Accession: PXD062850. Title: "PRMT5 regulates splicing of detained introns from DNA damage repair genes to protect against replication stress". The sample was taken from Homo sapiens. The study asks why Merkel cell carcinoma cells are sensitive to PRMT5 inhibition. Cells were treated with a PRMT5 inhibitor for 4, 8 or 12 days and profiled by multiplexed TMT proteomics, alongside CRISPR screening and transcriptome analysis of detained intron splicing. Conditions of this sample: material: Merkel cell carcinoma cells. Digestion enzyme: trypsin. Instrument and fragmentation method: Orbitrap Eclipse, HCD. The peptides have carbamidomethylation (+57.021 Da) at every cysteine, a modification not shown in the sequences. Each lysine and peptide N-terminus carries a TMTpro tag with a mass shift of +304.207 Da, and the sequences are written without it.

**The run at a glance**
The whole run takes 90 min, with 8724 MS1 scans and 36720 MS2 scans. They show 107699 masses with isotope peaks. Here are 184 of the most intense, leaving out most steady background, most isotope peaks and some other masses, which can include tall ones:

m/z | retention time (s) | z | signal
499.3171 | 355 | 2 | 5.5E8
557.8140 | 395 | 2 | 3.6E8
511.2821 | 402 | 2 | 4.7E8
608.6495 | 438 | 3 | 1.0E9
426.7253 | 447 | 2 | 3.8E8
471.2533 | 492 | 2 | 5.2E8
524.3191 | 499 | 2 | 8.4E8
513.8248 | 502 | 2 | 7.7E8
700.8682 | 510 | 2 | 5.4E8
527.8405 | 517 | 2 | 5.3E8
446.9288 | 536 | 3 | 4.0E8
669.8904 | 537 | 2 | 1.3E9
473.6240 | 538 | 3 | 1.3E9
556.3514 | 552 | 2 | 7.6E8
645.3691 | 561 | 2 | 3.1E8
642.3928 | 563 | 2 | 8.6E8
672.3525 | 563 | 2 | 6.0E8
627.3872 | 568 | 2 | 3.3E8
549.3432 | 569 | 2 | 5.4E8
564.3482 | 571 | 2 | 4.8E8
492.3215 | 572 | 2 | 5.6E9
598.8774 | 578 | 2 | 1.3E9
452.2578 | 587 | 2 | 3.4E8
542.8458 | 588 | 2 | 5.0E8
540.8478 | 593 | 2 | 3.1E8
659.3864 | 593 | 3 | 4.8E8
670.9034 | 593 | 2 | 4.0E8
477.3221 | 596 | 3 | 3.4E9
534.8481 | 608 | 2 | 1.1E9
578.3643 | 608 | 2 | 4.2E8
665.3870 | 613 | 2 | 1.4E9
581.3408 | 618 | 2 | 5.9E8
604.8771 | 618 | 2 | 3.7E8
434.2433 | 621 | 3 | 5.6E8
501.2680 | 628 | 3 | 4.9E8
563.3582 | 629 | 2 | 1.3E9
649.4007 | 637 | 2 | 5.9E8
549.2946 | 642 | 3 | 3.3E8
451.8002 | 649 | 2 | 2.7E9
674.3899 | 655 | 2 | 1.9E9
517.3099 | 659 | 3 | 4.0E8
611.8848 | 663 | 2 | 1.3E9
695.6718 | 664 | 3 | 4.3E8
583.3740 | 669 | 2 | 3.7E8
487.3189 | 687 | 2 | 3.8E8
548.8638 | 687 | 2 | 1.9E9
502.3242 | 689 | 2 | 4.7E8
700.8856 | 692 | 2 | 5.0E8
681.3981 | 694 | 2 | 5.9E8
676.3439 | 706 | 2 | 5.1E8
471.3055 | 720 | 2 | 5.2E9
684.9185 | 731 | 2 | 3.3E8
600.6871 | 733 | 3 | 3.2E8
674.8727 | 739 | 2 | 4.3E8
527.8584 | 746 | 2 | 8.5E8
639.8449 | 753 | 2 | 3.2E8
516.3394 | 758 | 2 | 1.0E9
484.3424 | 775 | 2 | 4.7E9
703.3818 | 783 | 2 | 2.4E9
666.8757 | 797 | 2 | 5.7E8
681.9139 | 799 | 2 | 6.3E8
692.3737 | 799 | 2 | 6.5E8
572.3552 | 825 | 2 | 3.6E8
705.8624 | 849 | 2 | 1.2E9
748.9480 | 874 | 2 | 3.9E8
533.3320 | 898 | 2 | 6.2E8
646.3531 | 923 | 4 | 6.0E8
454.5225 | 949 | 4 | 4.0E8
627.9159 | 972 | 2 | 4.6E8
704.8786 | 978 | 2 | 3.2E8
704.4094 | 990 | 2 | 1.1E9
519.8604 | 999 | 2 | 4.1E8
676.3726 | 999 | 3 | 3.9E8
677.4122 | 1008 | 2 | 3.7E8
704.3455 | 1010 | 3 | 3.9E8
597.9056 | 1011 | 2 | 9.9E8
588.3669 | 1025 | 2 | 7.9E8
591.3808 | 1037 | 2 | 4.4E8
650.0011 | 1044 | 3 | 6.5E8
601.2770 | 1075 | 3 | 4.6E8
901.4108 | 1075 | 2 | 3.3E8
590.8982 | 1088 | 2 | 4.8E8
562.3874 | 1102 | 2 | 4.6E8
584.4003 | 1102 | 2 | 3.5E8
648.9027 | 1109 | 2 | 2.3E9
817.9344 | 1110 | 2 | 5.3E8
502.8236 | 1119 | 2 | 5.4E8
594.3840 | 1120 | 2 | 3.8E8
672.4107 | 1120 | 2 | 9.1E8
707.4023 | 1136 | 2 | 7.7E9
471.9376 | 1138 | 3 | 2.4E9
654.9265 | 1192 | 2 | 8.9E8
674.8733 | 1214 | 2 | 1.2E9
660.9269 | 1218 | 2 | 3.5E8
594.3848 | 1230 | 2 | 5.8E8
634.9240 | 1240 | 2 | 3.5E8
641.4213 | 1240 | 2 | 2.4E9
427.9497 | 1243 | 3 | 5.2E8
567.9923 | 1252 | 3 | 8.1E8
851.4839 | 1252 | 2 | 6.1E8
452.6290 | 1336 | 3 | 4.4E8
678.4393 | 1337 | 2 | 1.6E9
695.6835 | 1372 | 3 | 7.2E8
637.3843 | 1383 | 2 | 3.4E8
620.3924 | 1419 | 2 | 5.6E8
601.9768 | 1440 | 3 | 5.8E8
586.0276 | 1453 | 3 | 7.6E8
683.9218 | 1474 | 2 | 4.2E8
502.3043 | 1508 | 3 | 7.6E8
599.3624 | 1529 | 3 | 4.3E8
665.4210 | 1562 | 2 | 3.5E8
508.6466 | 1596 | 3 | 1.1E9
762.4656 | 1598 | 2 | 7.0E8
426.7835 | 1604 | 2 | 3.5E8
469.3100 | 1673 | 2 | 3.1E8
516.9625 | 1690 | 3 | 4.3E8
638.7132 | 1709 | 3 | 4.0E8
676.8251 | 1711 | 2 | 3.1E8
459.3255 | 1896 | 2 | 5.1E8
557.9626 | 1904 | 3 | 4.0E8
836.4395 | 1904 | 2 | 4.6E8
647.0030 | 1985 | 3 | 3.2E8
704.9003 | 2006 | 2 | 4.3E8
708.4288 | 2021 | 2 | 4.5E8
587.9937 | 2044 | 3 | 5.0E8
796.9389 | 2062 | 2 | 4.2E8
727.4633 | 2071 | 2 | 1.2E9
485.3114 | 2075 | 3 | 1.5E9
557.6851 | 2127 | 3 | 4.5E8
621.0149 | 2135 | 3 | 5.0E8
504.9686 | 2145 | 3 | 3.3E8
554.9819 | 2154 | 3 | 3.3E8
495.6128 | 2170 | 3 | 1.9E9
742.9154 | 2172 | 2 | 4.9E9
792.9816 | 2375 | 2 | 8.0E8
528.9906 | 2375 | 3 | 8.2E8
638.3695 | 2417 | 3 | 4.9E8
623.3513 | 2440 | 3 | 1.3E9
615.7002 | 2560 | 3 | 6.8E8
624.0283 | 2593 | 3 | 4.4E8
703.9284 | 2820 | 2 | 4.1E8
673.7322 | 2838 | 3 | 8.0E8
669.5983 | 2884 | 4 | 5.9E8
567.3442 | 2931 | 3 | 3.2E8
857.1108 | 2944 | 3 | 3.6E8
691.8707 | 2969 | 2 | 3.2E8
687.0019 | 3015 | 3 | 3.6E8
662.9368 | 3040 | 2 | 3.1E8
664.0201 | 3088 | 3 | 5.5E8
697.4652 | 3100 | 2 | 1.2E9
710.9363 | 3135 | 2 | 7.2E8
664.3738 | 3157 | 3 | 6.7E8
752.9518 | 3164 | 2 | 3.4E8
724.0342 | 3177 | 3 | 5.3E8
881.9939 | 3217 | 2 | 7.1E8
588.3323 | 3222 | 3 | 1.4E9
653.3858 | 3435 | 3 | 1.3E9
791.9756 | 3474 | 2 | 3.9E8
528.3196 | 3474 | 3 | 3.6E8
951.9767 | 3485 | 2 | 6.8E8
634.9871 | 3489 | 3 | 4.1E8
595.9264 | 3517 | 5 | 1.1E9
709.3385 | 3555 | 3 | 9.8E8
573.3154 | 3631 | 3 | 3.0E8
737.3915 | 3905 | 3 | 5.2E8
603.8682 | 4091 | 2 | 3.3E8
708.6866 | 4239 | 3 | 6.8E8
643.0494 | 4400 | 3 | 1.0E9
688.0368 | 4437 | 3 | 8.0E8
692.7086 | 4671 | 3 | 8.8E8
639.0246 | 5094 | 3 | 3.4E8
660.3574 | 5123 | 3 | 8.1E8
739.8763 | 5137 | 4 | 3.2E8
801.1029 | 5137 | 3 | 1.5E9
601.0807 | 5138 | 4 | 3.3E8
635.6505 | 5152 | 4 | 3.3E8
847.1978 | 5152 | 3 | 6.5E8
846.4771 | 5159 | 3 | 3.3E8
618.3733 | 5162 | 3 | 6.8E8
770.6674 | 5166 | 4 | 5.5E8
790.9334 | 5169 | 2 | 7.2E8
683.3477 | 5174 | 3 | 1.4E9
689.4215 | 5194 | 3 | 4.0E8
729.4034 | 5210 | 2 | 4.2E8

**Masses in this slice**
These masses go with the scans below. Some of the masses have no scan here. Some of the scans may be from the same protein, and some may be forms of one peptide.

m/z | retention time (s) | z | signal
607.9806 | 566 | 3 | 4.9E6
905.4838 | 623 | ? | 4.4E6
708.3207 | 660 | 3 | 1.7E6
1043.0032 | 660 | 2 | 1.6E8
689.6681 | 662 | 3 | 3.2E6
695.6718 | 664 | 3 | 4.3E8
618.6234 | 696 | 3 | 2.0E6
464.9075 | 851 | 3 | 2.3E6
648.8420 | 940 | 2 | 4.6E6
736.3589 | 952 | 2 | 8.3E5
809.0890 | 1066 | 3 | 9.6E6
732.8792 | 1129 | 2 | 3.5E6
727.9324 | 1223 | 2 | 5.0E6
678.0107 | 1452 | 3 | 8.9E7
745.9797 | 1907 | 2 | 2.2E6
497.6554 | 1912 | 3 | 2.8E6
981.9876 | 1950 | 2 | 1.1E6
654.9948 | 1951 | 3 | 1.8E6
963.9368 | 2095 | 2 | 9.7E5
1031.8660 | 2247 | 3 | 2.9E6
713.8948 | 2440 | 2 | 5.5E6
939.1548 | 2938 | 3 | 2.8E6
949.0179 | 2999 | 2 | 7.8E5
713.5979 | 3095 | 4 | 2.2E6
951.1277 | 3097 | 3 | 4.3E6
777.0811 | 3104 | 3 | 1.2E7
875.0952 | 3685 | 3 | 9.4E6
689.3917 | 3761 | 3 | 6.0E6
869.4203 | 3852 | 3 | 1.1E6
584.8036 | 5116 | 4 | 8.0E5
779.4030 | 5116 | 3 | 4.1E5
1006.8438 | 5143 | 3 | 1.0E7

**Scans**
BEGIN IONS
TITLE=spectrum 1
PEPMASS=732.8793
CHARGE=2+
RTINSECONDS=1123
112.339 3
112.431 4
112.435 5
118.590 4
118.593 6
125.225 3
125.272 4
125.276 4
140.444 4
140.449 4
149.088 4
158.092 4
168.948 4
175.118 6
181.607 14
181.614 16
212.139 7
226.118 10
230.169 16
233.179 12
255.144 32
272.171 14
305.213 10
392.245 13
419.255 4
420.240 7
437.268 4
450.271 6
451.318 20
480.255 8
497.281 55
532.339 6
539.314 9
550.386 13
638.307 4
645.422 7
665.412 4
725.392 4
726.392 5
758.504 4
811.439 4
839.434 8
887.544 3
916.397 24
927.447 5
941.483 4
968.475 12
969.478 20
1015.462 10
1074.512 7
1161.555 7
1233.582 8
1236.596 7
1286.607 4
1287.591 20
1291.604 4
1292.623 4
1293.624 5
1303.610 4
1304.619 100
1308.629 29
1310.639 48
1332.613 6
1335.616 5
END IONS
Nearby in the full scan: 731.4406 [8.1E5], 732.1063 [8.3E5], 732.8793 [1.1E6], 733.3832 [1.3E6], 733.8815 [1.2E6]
ID: SFNGTDNHIR (90%)
Annotation:
158.092 → y1-17
175.118 → y1
305.213 → tag ion
392.245 → b1
539.314 → b2
811.439 → b5

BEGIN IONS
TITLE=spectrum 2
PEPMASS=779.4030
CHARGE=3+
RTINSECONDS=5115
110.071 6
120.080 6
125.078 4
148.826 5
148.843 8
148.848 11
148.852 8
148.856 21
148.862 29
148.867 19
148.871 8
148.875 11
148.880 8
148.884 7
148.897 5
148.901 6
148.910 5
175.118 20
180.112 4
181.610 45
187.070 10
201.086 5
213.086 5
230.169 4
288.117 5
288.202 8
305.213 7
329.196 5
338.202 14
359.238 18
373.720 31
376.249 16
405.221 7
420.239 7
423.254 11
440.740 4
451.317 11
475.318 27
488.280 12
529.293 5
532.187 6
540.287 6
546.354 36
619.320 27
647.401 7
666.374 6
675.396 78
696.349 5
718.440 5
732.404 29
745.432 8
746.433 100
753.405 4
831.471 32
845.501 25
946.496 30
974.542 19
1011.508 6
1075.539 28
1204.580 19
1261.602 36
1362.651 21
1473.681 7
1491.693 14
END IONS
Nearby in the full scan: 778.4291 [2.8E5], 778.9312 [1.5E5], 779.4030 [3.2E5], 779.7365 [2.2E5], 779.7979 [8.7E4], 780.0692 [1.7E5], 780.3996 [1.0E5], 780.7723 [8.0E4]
ID: AVAEAVETGEEDVIMEALR (99%)
Annotation:
175.118 → y1
187.070 → int. GE
201.086 → int. AE
288.117 → int. ETG
288.202 → y2
305.213 → tag ion
359.238 → y3
376.249 → b1
475.318 → b2
488.280 → y4
546.354 → b3
619.320 → y5
647.401 → a4
675.396 → b4
718.440 → a5
732.404 → y6
746.433 → b5
831.471 → y7
845.501 → b6
946.496 → y8
974.542 → b7
1075.539 → y9
1204.580 → y10
1261.602 → y11
1362.651 → y12
1473.681 → y13-18
1491.693 → y13

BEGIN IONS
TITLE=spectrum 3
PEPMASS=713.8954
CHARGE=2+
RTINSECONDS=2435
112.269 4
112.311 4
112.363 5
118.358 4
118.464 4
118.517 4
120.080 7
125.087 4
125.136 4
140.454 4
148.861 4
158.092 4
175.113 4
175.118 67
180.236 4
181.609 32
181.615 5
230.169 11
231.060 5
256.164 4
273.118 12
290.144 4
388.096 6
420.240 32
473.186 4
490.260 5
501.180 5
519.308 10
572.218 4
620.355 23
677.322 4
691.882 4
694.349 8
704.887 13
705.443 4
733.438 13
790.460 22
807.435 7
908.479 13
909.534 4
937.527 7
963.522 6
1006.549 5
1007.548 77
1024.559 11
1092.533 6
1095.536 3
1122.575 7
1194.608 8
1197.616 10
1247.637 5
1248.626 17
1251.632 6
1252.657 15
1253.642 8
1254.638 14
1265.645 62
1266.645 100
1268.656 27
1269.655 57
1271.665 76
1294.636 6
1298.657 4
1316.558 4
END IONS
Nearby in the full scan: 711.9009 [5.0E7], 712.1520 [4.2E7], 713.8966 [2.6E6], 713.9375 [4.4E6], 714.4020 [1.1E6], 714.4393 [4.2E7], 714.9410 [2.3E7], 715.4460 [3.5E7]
ID: DVTIGFSLDR (99%)
Annotation:
120.080 → immonium F
158.092 → y1-17
175.118 → y1
273.118 → y2-17
290.144 → y2
420.240 → b1
490.260 → y4
519.308 → b2
620.355 → b3
677.322 → y6-17
694.349 → y6
704.887 → precursor-18^2
705.443 → a4
733.438 → b4
790.460 → b5
807.435 → y7
908.479 → y8
909.534 → a6
937.527 → b6
1006.549 → b7-18
1007.548 → y9
1024.559 → b7

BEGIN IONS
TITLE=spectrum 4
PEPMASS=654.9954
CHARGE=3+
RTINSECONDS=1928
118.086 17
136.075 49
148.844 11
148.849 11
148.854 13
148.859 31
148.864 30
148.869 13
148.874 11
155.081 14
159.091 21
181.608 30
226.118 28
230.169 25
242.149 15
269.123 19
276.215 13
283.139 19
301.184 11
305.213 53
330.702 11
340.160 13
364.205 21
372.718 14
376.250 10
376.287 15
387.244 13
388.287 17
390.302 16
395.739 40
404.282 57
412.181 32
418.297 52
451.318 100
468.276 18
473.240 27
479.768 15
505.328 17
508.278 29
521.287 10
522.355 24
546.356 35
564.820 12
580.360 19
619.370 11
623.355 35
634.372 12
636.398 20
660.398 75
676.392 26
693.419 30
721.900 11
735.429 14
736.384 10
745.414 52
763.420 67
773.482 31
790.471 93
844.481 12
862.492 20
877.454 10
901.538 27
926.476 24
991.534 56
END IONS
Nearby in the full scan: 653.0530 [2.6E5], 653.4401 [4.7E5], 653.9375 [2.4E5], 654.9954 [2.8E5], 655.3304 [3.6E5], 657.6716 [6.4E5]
ID: VTNGSVEPQGEWEGAV (99%)
Annotation:
118.086 → y1
159.091 → immonium W
283.139 → int. PQG
305.213 → tag ion
376.287 → a1
404.282 → b1
412.181 → int. EPQG
505.328 → b2
619.370 → b3
676.392 → b4
735.429 → a5
745.414 → b5-18
763.420 → b5
844.481 → b6-18
862.492 → b6
991.534 → b7

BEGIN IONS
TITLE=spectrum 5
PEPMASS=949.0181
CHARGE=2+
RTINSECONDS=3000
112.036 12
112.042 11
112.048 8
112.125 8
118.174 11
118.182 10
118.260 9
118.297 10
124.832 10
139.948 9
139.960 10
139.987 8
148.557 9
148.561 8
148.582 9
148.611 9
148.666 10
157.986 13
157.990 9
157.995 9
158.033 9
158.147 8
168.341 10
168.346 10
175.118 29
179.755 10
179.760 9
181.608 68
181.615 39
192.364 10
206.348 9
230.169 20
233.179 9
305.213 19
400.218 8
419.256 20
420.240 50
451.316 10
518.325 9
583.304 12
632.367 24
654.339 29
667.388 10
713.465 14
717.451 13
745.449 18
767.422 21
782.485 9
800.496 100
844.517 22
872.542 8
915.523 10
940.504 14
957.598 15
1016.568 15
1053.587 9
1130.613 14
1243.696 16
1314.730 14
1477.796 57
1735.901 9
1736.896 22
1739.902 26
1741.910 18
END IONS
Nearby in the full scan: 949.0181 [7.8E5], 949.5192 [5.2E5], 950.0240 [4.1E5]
ID: DYALNTDSAAGLLIR (99%)
Annotation:
175.118 → y1
305.213 → tag ion
400.218 → int. ALNT
420.240 → b1
583.304 → b2
654.339 → b3
713.465 → y7
767.422 → b4
782.485 → y8-18
800.496 → y8
915.523 → y9
940.504 → precursor-17^2
1016.568 → y10
1130.613 → y11
1243.696 → y12
1314.730 → y13
1477.796 → y14

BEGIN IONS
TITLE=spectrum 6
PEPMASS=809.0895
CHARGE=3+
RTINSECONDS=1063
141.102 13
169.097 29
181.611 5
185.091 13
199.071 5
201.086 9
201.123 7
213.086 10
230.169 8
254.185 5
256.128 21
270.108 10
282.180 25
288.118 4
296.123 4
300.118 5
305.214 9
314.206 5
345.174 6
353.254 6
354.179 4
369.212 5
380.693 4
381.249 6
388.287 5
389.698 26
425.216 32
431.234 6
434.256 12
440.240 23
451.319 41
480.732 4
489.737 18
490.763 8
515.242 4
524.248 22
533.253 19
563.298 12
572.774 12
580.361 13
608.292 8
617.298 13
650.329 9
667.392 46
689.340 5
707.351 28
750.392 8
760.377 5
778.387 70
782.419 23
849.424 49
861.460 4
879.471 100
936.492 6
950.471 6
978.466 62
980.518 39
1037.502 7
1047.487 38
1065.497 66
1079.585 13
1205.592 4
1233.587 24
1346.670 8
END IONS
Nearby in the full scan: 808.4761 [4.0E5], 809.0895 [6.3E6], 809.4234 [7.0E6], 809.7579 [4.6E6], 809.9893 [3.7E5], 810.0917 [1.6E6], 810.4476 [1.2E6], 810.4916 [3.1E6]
ID: EESGAAESPALVTPDSEK (99%)
Annotation:
141.102 → int. PA-28
169.097 → int. PA
185.091 → int. SP
201.086 → int. AE
201.123 → int. VT
213.086 → int. PD
256.128 → int. SPA
270.108 → int. AES-18
282.180 → int. PAL
288.118 → int. AES
300.118 → int. PDS
305.214 → tag ion
314.206 → int. LVT
369.212 → int. SPAL
381.249 → int. PALV
431.234 → y5-18^2
434.256 → b1
440.240 → y5^2
451.319 → y1
490.763 → y6^2
563.298 → b2
580.361 → y2
650.329 → b3
667.392 → y3
689.340 → b4-18
707.351 → b4
750.392 → a5
760.377 → b5-18
778.387 → b5
782.419 → y4
849.424 → b6
861.460 → y5-18
879.471 → y5
950.471 → a7
978.466 → b7
980.518 → y6
1037.502 → a8
1047.487 → b8-18
1065.497 → b8
1079.585 → y7
1205.592 → a10
1233.587 → b10
1346.670 → b11

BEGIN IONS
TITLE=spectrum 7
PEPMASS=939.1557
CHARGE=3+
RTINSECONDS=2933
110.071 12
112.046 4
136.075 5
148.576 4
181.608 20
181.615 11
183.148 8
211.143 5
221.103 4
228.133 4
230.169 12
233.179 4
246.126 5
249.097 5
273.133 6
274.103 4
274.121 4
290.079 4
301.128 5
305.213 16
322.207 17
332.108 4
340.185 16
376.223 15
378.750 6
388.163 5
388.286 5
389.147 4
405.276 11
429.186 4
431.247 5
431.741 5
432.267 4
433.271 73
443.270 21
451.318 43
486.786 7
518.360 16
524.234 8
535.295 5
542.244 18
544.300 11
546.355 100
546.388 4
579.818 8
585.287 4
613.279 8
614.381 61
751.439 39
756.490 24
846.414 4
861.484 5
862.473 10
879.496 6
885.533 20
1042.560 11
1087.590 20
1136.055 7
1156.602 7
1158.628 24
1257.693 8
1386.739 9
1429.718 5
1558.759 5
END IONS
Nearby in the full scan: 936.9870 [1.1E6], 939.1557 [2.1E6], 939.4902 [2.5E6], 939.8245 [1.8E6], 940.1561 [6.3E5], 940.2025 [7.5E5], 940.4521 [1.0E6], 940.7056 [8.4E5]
ID: QLPLESDAVECLNYQHYK (99%)
Annotation:
110.071 → immonium H
136.075 → immonium Y
183.148 → int. LP-28
211.143 → int. LP
228.133 → int. LN
246.126 → int. CL-28
273.133 → int. HY-28
274.103 → int. SDA
274.121 → int. CL
290.079 → int. EC
301.128 → int. HY
305.213 → tag ion
332.108 → int. ESD
340.185 → int. PLE
376.223 → y3^2
388.163 → int. CLN
389.147 → int. VEC
405.276 → a1
429.186 → int. YQH
431.741 → y4-17^2
433.271 → b1
451.318 → y1
518.360 → a2
542.244 → int. PLESD
546.355 → b2
613.279 → int. PLESDA
614.381 → y2
751.439 → y3
756.490 → b4
861.484 → y4-18
862.473 → y4-17
879.496 → y4
885.533 → b5
1042.560 → y5
1087.590 → b7
1156.602 → y6
1158.628 → b8
1257.693 → b9
1386.739 → b10
1429.718 → y8
1558.759 → y9

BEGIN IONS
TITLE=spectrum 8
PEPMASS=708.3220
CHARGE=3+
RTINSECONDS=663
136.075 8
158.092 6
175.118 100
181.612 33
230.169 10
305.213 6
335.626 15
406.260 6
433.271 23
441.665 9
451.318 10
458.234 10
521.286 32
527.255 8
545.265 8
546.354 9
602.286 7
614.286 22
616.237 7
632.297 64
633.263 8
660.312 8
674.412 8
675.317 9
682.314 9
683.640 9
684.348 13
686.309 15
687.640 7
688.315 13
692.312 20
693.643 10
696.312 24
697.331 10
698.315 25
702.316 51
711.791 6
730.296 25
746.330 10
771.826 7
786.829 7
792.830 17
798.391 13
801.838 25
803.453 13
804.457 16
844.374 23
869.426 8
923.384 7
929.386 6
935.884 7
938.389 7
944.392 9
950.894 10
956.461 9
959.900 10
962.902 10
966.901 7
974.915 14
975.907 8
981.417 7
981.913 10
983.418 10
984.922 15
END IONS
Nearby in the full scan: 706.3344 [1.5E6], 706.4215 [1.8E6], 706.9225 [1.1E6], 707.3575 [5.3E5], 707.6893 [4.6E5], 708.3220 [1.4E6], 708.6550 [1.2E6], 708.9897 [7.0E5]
ID: TDYNASVSVPDSSGPER with a potassium ion in place of a proton (+37.956 Da); the site is not settled (90%)
Annotation:
136.075 → immonium Y
158.092 → y1-17
175.118 → y1
305.213 → tag ion
406.260 → b1
441.665 → y8^2
458.234 → y4
521.286 → b2
527.255 → y5-18
545.265 → y5
614.286 → y6-18
632.297 → y6
684.348 → b3
702.316 → precursor-18^3
711.791 → y14-17^2
792.830 → y15-18^2
798.391 → b4
801.838 → y15^2
869.426 → b5
956.461 → b6

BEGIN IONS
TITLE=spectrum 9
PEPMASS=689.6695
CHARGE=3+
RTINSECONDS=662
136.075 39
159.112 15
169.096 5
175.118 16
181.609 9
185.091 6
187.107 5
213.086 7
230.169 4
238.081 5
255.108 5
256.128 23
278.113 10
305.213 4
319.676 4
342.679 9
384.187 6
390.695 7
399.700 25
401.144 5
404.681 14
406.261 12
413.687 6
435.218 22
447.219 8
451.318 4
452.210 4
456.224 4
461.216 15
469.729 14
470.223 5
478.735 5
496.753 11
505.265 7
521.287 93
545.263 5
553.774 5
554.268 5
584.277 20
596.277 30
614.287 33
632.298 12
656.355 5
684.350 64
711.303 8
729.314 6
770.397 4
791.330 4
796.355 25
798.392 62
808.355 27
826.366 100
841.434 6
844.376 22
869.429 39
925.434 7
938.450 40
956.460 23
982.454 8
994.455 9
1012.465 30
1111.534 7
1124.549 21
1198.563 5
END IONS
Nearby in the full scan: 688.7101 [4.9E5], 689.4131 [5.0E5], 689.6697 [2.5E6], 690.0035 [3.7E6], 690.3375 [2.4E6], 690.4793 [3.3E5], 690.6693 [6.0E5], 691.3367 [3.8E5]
ID: TDYNASVSVPDS(-18.01)SGPER (45%); TDYNASVSVPD(-18.01)SSGPER (40%)
Same sequence; the site is what is uncertain.
Annotation, taking the likeliest candidate:
136.075 → immonium Y
159.112 → int. SV-28
169.096 → int. SV-18
175.118 → y1
185.091 → int. PD-28
187.107 → int. SV
213.086 → int. PD
278.113 → int. YN
305.213 → tag ion
384.187 → y3-17
404.681 → y8-18^2
406.261 → b1
413.687 → y8^2
521.287 → b2
545.263 → y5
596.277 → y6-18
614.287 → y6
656.355 → a3
684.350 → b3
711.303 → y7-18
729.314 → y7
770.397 → a4
798.392 → b4
808.355 → y8-18
826.366 → y8
841.434 → a5
869.429 → b5
925.434 → y9
938.450 → b6-18
956.460 → b6
994.455 → y10-18
1012.465 → y10
1111.534 → y11
1124.549 → b8-18
1198.563 → y12

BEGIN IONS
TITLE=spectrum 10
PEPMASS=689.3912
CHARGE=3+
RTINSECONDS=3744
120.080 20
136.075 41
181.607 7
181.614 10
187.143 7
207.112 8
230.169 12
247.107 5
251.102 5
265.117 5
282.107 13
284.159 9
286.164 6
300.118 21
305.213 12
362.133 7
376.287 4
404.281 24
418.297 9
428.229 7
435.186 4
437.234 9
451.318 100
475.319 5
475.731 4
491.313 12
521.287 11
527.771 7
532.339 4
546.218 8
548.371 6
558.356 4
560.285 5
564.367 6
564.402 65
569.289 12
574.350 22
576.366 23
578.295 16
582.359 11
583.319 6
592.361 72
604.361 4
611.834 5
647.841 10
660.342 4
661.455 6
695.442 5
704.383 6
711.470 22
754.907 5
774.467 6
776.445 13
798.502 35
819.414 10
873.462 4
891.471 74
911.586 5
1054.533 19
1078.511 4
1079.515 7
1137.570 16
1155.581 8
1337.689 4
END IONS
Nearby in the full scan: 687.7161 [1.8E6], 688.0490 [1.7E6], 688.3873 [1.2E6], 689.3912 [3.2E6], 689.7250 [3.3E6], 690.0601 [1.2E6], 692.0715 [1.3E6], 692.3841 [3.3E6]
ID: VSTPSDYTLSFLK (99%)
Annotation:
120.080 → immonium F
136.075 → immonium Y
247.107 → int. YT-18
265.117 → int. YT
282.107 → int. PSD-18
300.118 → int. PSD
305.213 → tag ion
376.287 → a1
404.281 → b1
451.318 → y1
491.313 → b2
564.367 → a3
564.402 → y2
574.350 → b3-18
592.361 → b3
711.470 → y3
776.445 → b5
798.502 → y4
873.462 → b6-18
891.471 → b6
911.586 → y5
1054.533 → b7
1137.570 → b8-18
1155.581 → b8
1337.689 → b10-18

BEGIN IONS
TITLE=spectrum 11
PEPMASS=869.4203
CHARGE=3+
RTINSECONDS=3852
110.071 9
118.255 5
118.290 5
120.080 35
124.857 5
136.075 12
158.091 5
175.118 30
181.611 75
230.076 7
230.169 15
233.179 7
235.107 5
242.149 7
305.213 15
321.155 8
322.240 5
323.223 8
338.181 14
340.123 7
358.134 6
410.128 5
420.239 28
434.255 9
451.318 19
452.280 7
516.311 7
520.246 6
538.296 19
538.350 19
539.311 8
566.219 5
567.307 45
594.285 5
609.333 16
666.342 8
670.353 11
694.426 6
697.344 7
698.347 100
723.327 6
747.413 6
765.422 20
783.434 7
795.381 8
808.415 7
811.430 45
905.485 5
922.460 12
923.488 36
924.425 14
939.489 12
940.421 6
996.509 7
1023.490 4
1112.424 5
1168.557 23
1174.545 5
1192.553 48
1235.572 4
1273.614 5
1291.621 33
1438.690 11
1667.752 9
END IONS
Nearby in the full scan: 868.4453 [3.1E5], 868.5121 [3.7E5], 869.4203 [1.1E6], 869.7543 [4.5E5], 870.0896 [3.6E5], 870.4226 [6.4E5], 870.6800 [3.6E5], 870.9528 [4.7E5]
ID: DFMIQGGDFVN(-17.03)GDGTGVASIYR (70%)
Annotation:
120.080 → immonium F
136.075 → immonium Y
158.091 → y1-17
175.118 → y1
230.076 → int. GGD
242.149 → int. IQ
305.213 → tag ion
321.155 → y2-17
338.181 → y2
358.134 → int. QGGD
420.239 → b1
538.296 → y4
539.311 → a2
567.307 → b2
609.333 → y5
670.353 → a3
698.347 → b3
747.413 → y7-18
765.422 → y7
783.434 → a4
811.430 → b4
905.485 → y9-18
922.460 → b5-17
923.488 → y9
939.489 → b5
996.509 → b6
1168.557 → b8
1174.545 → y12-18
1192.553 → y12
1273.614 → y13-18
1291.621 → y13
1438.690 → y14
1667.752 → y17

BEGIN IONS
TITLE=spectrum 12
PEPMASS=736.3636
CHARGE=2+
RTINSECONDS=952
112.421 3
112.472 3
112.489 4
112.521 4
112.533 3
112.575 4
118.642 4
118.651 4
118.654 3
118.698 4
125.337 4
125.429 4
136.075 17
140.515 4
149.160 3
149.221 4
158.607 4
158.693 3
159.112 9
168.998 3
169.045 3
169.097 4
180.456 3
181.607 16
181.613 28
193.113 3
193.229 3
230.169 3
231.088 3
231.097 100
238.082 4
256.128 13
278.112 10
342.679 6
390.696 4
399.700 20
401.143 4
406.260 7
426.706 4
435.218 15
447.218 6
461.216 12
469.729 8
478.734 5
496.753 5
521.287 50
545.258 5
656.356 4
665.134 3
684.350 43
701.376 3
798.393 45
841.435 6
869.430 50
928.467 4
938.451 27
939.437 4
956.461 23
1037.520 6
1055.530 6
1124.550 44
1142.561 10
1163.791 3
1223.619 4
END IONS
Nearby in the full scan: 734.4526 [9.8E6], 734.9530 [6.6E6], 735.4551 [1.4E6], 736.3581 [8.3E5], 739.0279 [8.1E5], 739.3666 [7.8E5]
Against scan 8, this peptide measures about 651.23 Da lighter. The peaks in common include scan 8's b1, b2, b3, b4, b5 and b6.
ID: TDYNASVSVPD (99%)
Annotation:
136.075 → immonium Y
231.097 → y2
278.112 → int. YN
406.260 → b1
521.287 → b2
656.356 → a3
684.350 → b3
798.393 → b4
841.435 → a5
869.430 → b5
928.467 → a6
938.451 → b6-18
939.437 → b6-17
956.461 → b6
1037.520 → b7-18
1055.530 → b7
1124.550 → b8-18
1142.561 → b8
1223.619 → b9-18

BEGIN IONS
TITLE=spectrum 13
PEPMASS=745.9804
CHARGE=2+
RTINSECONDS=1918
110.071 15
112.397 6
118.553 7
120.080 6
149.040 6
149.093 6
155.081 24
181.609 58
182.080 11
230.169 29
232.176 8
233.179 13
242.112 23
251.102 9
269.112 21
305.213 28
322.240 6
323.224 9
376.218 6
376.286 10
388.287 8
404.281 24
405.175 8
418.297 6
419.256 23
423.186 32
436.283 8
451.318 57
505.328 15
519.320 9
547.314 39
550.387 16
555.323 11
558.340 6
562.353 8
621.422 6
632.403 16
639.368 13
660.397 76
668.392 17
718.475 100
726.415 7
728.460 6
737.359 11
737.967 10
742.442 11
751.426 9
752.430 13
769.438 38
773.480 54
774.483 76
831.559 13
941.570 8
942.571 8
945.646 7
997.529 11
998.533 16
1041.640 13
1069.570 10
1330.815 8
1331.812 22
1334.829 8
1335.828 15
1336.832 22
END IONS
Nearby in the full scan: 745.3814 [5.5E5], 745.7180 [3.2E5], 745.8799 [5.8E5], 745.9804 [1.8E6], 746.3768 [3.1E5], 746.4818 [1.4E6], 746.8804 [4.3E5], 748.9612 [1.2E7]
ID: NQLLPAVK (99%)
Annotation:
305.213 → tag ion
419.256 → b1
451.318 → y1
519.320 → a2
547.314 → b2
550.387 → y2
621.422 → y3
632.403 → a3
660.397 → b3
718.475 → y4
773.480 → b4
831.559 → y5
941.570 → b6
942.571 → b6 isotope

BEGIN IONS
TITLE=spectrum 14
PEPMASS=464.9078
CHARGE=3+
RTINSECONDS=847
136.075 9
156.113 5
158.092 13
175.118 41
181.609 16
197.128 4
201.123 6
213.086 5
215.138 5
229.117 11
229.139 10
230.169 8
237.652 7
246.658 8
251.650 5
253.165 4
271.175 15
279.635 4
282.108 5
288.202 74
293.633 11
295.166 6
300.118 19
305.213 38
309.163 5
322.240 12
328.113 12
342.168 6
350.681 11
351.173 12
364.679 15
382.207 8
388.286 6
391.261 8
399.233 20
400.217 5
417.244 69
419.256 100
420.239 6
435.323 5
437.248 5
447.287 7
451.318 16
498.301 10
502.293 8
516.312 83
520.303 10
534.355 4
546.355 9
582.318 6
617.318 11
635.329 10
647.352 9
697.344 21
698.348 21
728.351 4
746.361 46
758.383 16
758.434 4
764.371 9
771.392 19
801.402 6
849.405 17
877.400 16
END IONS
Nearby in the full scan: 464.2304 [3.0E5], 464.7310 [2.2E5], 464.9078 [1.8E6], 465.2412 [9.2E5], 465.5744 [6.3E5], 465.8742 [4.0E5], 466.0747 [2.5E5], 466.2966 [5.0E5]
ID: NTDE(-18.01)MVELR (60%); NTD(-18.01)EMVELR (15%); NT(-18.01)DEMVELR (15%)
Same sequence; the site is what is uncertain.
Annotation, taking the likeliest candidate:
158.092 → y1-17
175.118 → y1
201.123 → int. VE-28
229.117 → int. VE
271.175 → y2-17
288.202 → y2
305.213 → tag ion
328.113 → int. TDE(-18.01)
391.261 → a1
399.233 → y3-18
400.217 → y3-17
417.244 → y3
419.256 → b1
498.301 → y4-18
502.293 → b2-18
516.312 → y4
520.303 → b2
617.318 → b3-18
635.329 → b3
647.352 → y5
728.351 → b4-18
746.361 → b4
758.383 → y6
849.405 → a5
877.400 → b5

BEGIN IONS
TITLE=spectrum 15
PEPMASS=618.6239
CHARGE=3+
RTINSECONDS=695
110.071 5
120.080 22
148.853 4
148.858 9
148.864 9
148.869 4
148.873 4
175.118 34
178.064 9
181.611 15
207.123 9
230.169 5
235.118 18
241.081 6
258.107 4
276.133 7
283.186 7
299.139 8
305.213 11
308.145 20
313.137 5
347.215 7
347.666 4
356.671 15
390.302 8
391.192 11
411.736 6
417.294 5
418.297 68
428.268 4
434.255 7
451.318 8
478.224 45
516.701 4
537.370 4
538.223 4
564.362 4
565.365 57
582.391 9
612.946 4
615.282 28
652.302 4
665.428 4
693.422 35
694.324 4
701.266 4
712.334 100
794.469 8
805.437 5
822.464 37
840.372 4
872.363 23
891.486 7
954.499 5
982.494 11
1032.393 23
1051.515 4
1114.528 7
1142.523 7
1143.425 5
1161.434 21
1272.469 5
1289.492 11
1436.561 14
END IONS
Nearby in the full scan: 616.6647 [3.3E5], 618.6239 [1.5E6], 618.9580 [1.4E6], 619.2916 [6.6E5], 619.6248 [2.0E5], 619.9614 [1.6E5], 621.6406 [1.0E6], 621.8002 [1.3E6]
ID: LFQECCPHSTDR (99%)
Annotation:
110.071 → immonium H
120.080 → immonium F
175.118 → y1
207.123 → int. PH-28
235.118 → int. PH
258.107 → int. QE
276.133 → int. FQ
299.139 → y5-18^2
305.213 → tag ion
308.145 → y5^2
347.666 → y6-18^2
356.671 → y6^2
390.302 → a1
391.192 → y3
418.297 → b1
478.224 → y4
516.701 → y8^2
537.370 → a2
538.223 → int. PHSTD
565.365 → b2
612.946 → precursor-17^3
615.282 → y5
665.428 → a3
693.422 → b3
694.324 → y6-18
712.334 → y6
794.469 → a4
805.437 → b4-17
822.464 → b4
840.372 → b11^2
872.363 → y7
954.499 → a5
982.494 → b5
1032.393 → y8
1114.528 → a6
1142.523 → b6
1143.425 → y9-18
1161.434 → y9
1272.469 → y10-17
1289.492 → y10
1436.561 → y11

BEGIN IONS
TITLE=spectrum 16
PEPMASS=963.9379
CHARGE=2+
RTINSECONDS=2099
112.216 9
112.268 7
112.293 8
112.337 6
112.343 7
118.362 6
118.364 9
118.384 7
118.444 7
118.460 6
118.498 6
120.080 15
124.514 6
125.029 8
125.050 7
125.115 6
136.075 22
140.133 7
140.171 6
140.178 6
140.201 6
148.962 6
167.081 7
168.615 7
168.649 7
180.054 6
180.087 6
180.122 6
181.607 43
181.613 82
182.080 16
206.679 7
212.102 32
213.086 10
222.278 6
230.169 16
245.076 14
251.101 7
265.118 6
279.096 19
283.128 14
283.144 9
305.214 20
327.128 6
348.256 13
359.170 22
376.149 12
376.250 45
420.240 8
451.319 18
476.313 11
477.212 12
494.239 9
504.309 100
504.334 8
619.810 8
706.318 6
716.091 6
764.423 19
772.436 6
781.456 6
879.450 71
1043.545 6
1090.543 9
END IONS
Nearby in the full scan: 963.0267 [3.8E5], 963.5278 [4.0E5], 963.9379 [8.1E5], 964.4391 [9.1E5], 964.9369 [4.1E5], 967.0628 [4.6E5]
ID: AQPYDPNFYDETY (99%)
Annotation:
120.080 → immonium F
136.075 → immonium Y
182.080 → y1
265.118 → y2-18
283.128 → y2
305.214 → tag ion
327.128 → int. DPN
348.256 → a1
359.170 → int. PNF
376.149 → int. PYD
376.250 → b1
476.313 → a2
504.309 → b2
764.423 → b4
879.450 → b5
1090.543 → b7

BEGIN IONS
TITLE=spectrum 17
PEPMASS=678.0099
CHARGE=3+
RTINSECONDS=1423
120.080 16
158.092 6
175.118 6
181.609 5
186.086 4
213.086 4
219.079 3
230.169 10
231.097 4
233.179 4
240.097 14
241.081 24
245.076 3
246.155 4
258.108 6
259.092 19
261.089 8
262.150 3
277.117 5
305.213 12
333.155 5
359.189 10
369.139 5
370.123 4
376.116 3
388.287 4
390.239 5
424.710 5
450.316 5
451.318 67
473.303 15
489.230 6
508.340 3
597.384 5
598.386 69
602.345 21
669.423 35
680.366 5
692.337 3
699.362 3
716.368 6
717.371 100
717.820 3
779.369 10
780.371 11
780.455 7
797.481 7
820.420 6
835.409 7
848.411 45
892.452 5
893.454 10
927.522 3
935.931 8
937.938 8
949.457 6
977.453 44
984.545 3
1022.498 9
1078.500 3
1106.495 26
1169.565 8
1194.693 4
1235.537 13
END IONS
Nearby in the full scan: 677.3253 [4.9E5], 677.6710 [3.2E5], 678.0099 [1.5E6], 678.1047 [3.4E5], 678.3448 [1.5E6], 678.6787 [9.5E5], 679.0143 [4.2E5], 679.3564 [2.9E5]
ID: PAEDMEEEQAFK (99%)
Annotation:
120.080 → immonium F
231.097 → int. EE-28
240.097 → int. EQ-18
241.081 → int. EE-18
245.076 → int. ED
258.108 → int. EQ
259.092 → int. EE
261.089 → int. ME
305.213 → tag ion
376.116 → int. EDM
451.318 → y1
473.303 → b2
598.386 → y2
602.345 → b3
669.423 → y3
699.362 → b4-18
717.371 → b4
780.455 → y4-17
797.481 → y4
820.420 → a5
848.411 → b5
949.457 → a6
977.453 → b6
1078.500 → a7
1106.495 → b7
1235.537 → b8

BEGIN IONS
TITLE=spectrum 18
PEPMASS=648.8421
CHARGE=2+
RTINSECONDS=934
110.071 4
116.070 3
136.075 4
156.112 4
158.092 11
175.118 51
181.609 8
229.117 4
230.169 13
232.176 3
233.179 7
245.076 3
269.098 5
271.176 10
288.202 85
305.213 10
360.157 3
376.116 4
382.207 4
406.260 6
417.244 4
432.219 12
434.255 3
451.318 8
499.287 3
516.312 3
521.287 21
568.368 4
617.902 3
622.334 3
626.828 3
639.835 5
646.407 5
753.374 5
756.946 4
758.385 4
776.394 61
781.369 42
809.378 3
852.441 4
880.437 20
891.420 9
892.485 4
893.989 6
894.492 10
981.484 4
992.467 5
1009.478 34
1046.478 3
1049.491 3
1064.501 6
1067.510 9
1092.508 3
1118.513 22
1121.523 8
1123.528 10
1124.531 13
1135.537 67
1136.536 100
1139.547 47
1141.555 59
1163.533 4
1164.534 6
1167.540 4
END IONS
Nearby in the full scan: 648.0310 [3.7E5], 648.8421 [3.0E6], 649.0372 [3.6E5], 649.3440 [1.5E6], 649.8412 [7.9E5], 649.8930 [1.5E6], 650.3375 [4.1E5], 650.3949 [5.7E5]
ID: TDEMVELR (99%)
Annotation:
158.092 → y1-17
175.118 → y1
229.117 → int. VE
245.076 → int. DE
271.176 → y2-17
288.202 → y2
305.213 → tag ion
360.157 → int. EMV
376.116 → int. DEM
406.260 → b1
417.244 → y3
499.287 → y4-17
516.312 → y4
521.287 → b2
622.334 → a3
639.835 → precursor-18^2
753.374 → a4
758.385 → y6-18
776.394 → y6
781.369 → b4
852.441 → a5
880.437 → b5
891.420 → y7
981.484 → a6
1009.478 → b6

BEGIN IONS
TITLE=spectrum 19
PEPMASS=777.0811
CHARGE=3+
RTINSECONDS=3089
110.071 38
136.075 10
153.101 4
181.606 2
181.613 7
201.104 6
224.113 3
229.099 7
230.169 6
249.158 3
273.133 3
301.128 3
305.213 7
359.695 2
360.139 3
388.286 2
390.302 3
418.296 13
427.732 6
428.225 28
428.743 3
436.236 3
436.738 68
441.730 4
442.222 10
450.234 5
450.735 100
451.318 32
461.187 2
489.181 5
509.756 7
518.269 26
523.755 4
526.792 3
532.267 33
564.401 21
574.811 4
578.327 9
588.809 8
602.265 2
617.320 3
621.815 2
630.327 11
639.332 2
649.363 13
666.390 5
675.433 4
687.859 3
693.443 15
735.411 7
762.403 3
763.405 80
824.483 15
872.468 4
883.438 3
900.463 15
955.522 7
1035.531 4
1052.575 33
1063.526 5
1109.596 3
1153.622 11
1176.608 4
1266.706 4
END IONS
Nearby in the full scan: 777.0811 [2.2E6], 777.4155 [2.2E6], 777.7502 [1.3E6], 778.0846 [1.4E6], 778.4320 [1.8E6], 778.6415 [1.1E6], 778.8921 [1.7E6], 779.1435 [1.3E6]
ID: none found

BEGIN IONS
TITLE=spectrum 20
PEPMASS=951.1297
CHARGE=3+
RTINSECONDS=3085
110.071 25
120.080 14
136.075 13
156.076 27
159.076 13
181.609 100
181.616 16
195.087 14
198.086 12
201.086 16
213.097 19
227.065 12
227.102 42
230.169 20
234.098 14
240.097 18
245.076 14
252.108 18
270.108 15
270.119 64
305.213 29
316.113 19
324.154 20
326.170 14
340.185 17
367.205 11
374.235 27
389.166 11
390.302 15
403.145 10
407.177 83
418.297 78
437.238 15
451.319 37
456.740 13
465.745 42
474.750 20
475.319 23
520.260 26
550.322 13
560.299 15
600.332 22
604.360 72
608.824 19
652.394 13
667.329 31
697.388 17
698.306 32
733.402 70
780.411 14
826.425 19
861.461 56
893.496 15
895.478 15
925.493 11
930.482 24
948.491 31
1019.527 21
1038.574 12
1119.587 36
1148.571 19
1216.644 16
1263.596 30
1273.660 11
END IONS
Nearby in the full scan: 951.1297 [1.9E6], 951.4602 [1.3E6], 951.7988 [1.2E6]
ID: IGEEQSAEDAEDGPPELLFIHGGH (99%)
Annotation:
110.071 → immonium H
120.080 → immonium F
156.076 → y1
159.076 → int. SA
195.087 → y2-18
201.086 → int. AE
213.097 → y2
227.065 → int. ED-18
227.102 → int. PE
245.076 → int. ED
252.108 → y3-18
270.108 → int. DGP
270.119 → y3
305.213 → tag ion
316.113 → int. GEE
324.154 → int. PPE
340.185 → int. PEL
389.166 → y4-18
390.302 → a1
403.145 → int. SAED
407.177 → y4
418.297 → b1
437.238 → int. PPEL
475.319 → b2
520.260 → y5
550.322 → int. PPELL
560.299 → y10^2
604.360 → b3
608.824 → y11^2
667.329 → y6
697.388 → int. PPELLF
733.402 → b4
780.411 → y7
861.461 → b5
893.496 → y8
930.482 → b6-18
948.491 → b6
1019.527 → b7
1119.587 → y10
1148.571 → b8
1216.644 → y11
1263.596 → b9
1273.660 → y12

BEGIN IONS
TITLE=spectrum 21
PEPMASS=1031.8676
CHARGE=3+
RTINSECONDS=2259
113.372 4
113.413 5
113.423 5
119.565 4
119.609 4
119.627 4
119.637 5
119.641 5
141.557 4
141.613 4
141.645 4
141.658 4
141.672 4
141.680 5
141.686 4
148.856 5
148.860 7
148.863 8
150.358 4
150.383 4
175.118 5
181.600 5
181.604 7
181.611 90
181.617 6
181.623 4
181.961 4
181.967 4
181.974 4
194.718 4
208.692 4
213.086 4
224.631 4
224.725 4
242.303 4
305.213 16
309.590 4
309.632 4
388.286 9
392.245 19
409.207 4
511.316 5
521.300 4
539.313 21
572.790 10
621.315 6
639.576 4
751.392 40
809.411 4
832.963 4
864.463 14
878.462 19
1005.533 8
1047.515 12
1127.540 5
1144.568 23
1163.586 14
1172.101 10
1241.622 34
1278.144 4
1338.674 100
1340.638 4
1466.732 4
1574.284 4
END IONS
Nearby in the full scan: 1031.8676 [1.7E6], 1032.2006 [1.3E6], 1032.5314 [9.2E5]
ID: SFPDPVTDCKPPPPAQEFQTAR (90%)
Annotation:
175.118 → y1
213.086 → int. PD
305.213 → tag ion
392.245 → b1
409.207 → int. PDPV
511.316 → a2
521.300 → b2-18
539.313 → b2
572.790 → y10^2
621.315 → y11^2
751.392 → b4
809.411 → int. TDCK
878.462 → b10^2
1005.533 → int. PVTDCK
1047.515 → y9
1127.540 → y10-17
1144.568 → y10
1163.586 → b8
1241.622 → y11
1278.144 → y20^2
1338.674 → y12

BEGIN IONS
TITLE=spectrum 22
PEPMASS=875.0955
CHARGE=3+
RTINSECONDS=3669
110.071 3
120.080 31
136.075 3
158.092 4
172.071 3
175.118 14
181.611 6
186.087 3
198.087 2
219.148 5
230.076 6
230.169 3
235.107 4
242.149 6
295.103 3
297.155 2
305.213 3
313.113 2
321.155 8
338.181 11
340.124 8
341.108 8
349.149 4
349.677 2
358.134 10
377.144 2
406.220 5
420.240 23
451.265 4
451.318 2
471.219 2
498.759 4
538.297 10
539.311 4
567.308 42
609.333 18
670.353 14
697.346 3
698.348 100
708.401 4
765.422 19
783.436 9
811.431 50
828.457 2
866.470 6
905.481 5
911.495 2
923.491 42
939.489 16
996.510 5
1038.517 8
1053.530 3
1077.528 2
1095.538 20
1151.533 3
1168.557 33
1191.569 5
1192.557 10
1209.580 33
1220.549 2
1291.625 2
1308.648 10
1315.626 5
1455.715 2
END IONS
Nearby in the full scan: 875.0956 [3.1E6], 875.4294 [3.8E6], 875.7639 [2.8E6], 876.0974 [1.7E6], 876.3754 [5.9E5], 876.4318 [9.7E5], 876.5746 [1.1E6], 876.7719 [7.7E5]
ID: DFMIQGGDFVNGDGTGVASIYR (99%)
Annotation:
120.080 → immonium F
136.075 → immonium Y
158.092 → y1-17
172.071 → int. NG
175.118 → y1
186.087 → int. QG
230.076 → int. GGD
242.149 → int. IQ
305.213 → tag ion
321.155 → y2-17
338.181 → y2
358.134 → int. QGGD
377.144 → int. GGDF
420.240 → b1
451.265 → y3
538.297 → y4
539.311 → a2
567.308 → b2
609.333 → y5
670.353 → a3
698.348 → b3
708.401 → y6
765.422 → y7
783.436 → a4
811.431 → b4
866.470 → y8
905.481 → y9-18
911.495 → a5
923.491 → y9
939.489 → b5
996.510 → b6
1038.517 → y10
1053.530 → b7
1077.528 → y11-18
1095.538 → y11
1151.533 → b8-17
1168.557 → b8
1191.569 → y12-18
1192.557 → y12-17
1209.580 → y12
1291.625 → y13-17
1308.648 → y13
1315.626 → b9
1455.715 → y14

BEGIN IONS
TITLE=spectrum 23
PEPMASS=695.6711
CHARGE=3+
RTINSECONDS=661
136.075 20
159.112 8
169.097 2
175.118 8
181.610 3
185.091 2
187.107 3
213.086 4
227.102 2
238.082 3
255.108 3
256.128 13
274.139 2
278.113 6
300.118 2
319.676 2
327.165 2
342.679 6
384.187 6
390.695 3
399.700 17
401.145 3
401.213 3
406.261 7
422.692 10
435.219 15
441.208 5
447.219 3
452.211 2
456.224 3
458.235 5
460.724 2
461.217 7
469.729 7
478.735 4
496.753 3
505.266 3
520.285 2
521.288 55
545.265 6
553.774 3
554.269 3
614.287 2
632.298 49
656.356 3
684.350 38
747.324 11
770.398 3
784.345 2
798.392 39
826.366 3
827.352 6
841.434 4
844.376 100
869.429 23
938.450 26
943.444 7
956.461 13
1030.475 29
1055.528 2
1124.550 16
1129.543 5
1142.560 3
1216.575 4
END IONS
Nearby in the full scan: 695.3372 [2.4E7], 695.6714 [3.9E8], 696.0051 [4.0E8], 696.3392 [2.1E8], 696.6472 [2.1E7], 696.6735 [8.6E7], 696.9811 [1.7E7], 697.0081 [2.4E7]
Compared with scan 8, this peptide measures about 37.95 Da lighter. The peaks in common include scan 8's b3, b4, b5, b6, y1, y4, y5 and y6. Shifted by that mass, divided by the ion's charge: that scan's y8^2 to 422.692.
ID: TDYNASVSVPDSSGPER (99%)
Annotation:
136.075 → immonium Y
159.112 → int. SV-28
169.097 → int. SV-18
175.118 → y1
185.091 → int. PD-28
187.107 → int. SV
213.086 → int. PD
227.102 → int. PE
256.128 → int. SVS-18
274.139 → int. SVS
278.113 → int. YN
300.118 → int. PDS
384.187 → y3-17
401.213 → y3
406.261 → b1
422.692 → y8^2
441.208 → y4-17
458.235 → y4
521.288 → b2
545.265 → y5
614.287 → y6-18
632.298 → y6
656.356 → a3
684.350 → b3
747.324 → y7
770.398 → a4
798.392 → b4
826.366 → y8-18
827.352 → y8-17
841.434 → a5
844.376 → y8
869.429 → b5
938.450 → b6-18
943.444 → y9
956.461 → b6
1030.475 → y10
1055.528 → b7
1124.550 → b8-18
1129.543 → y11
1142.560 → b8
1216.575 → y12

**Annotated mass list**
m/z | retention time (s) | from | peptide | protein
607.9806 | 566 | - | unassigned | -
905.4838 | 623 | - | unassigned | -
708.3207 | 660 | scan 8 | TDYNASVSVPDSSGPER with a potassium ion in place of a proton (+37.956 Da) (unlocalised) | HNRNPK
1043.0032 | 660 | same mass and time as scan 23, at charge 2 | TDYNASVSVPDSSGPER | HNRNPK
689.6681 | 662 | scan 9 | TDYNASVSVPDS(-18.01)SGPER (site uncertain) | HNRNPK
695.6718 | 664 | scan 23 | TDYNASVSVPDSSGPER | HNRNPK
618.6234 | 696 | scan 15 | LFQECCPHSTDR | HNRNPK
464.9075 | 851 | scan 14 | NTDE(-18.01)MVELR (site uncertain) | HNRNPK
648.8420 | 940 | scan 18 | TDEMVELR | HNRNPK
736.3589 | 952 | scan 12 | TDYNASVSVPD | HNRNPK
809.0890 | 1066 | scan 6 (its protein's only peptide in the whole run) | EESGAAESPALVTPDSEK | KTI12 (rests on one peptide)
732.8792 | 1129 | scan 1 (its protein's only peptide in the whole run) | SFNGTDNHIR | FAM83B (rests on one peptide)
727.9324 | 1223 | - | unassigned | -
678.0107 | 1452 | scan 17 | PAEDMEEEQAFK | HNRNPK
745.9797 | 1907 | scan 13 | NQLLPAVK | CNOT10
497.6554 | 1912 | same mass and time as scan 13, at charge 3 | NQLLPAVK | CNOT10
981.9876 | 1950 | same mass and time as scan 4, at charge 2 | VTNGSVEPQGEWEGAV | GPR107
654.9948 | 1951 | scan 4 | VTNGSVEPQGEWEGAV | GPR107
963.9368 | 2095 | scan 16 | AQPYDPNFYDETY | HNRNPK
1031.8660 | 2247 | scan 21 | SFPDPVTDCKPPPPAQEFQTAR | RALGAPB
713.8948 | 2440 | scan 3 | DVTIGFSLDR | GPR107
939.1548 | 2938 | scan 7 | QLPLESDAVECLNYQHYK | HNRNPK
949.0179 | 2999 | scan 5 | DYALNTDSAAGLLIR | RALGAPB
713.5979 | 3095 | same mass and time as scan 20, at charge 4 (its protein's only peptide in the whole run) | IGEEQSAEDAEDGPPELLFIHGGH | RBBP7 (rests on one peptide)
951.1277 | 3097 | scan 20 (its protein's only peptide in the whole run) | IGEEQSAEDAEDGPPELLFIHGGH | RBBP7 (rests on one peptide)
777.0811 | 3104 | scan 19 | unassigned | -
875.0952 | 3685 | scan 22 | DFMIQGGDFVNGDGTGVASIYR | PPIH
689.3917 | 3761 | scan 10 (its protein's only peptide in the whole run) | VSTPSDYTLSFLK | MEN1 (rests on one peptide)
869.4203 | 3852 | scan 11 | DFMIQGGDFVN(-17.03)GDGTGVASIYR (uncertain) | PPIH, if the peptide is right
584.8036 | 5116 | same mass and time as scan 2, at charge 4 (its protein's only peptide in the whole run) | AVAEAVETGEEDVIMEALR | RIC8A (rests on one peptide)
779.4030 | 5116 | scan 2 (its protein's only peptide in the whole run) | AVAEAVETGEEDVIMEALR | RIC8A (rests on one peptide)
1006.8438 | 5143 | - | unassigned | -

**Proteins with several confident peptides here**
- Scans 3 and 4: 2 peptides of Protein GPR107 (GPR107, Q5VW38). These scans cover residues 83-92 and 585-600 of its 600 residues.
- Scans 5 and 21: 2 peptides of Ral GTPase-activating protein subunit beta (RALGAPB, Q86X10). These scans cover residues 747-761 and 1088-1109 of its 1494 residues.
- Scans 7, 8, 9, 12, 14, 15, 16, 17, 18 and 23: 8 peptides of Heterogeneous nuclear ribonucleoprotein K (HNRNPK, P61978). These scans cover residues 23-34, 38-46, 70-86, 122-139, 180-191 and 222-234 of its 463 residues.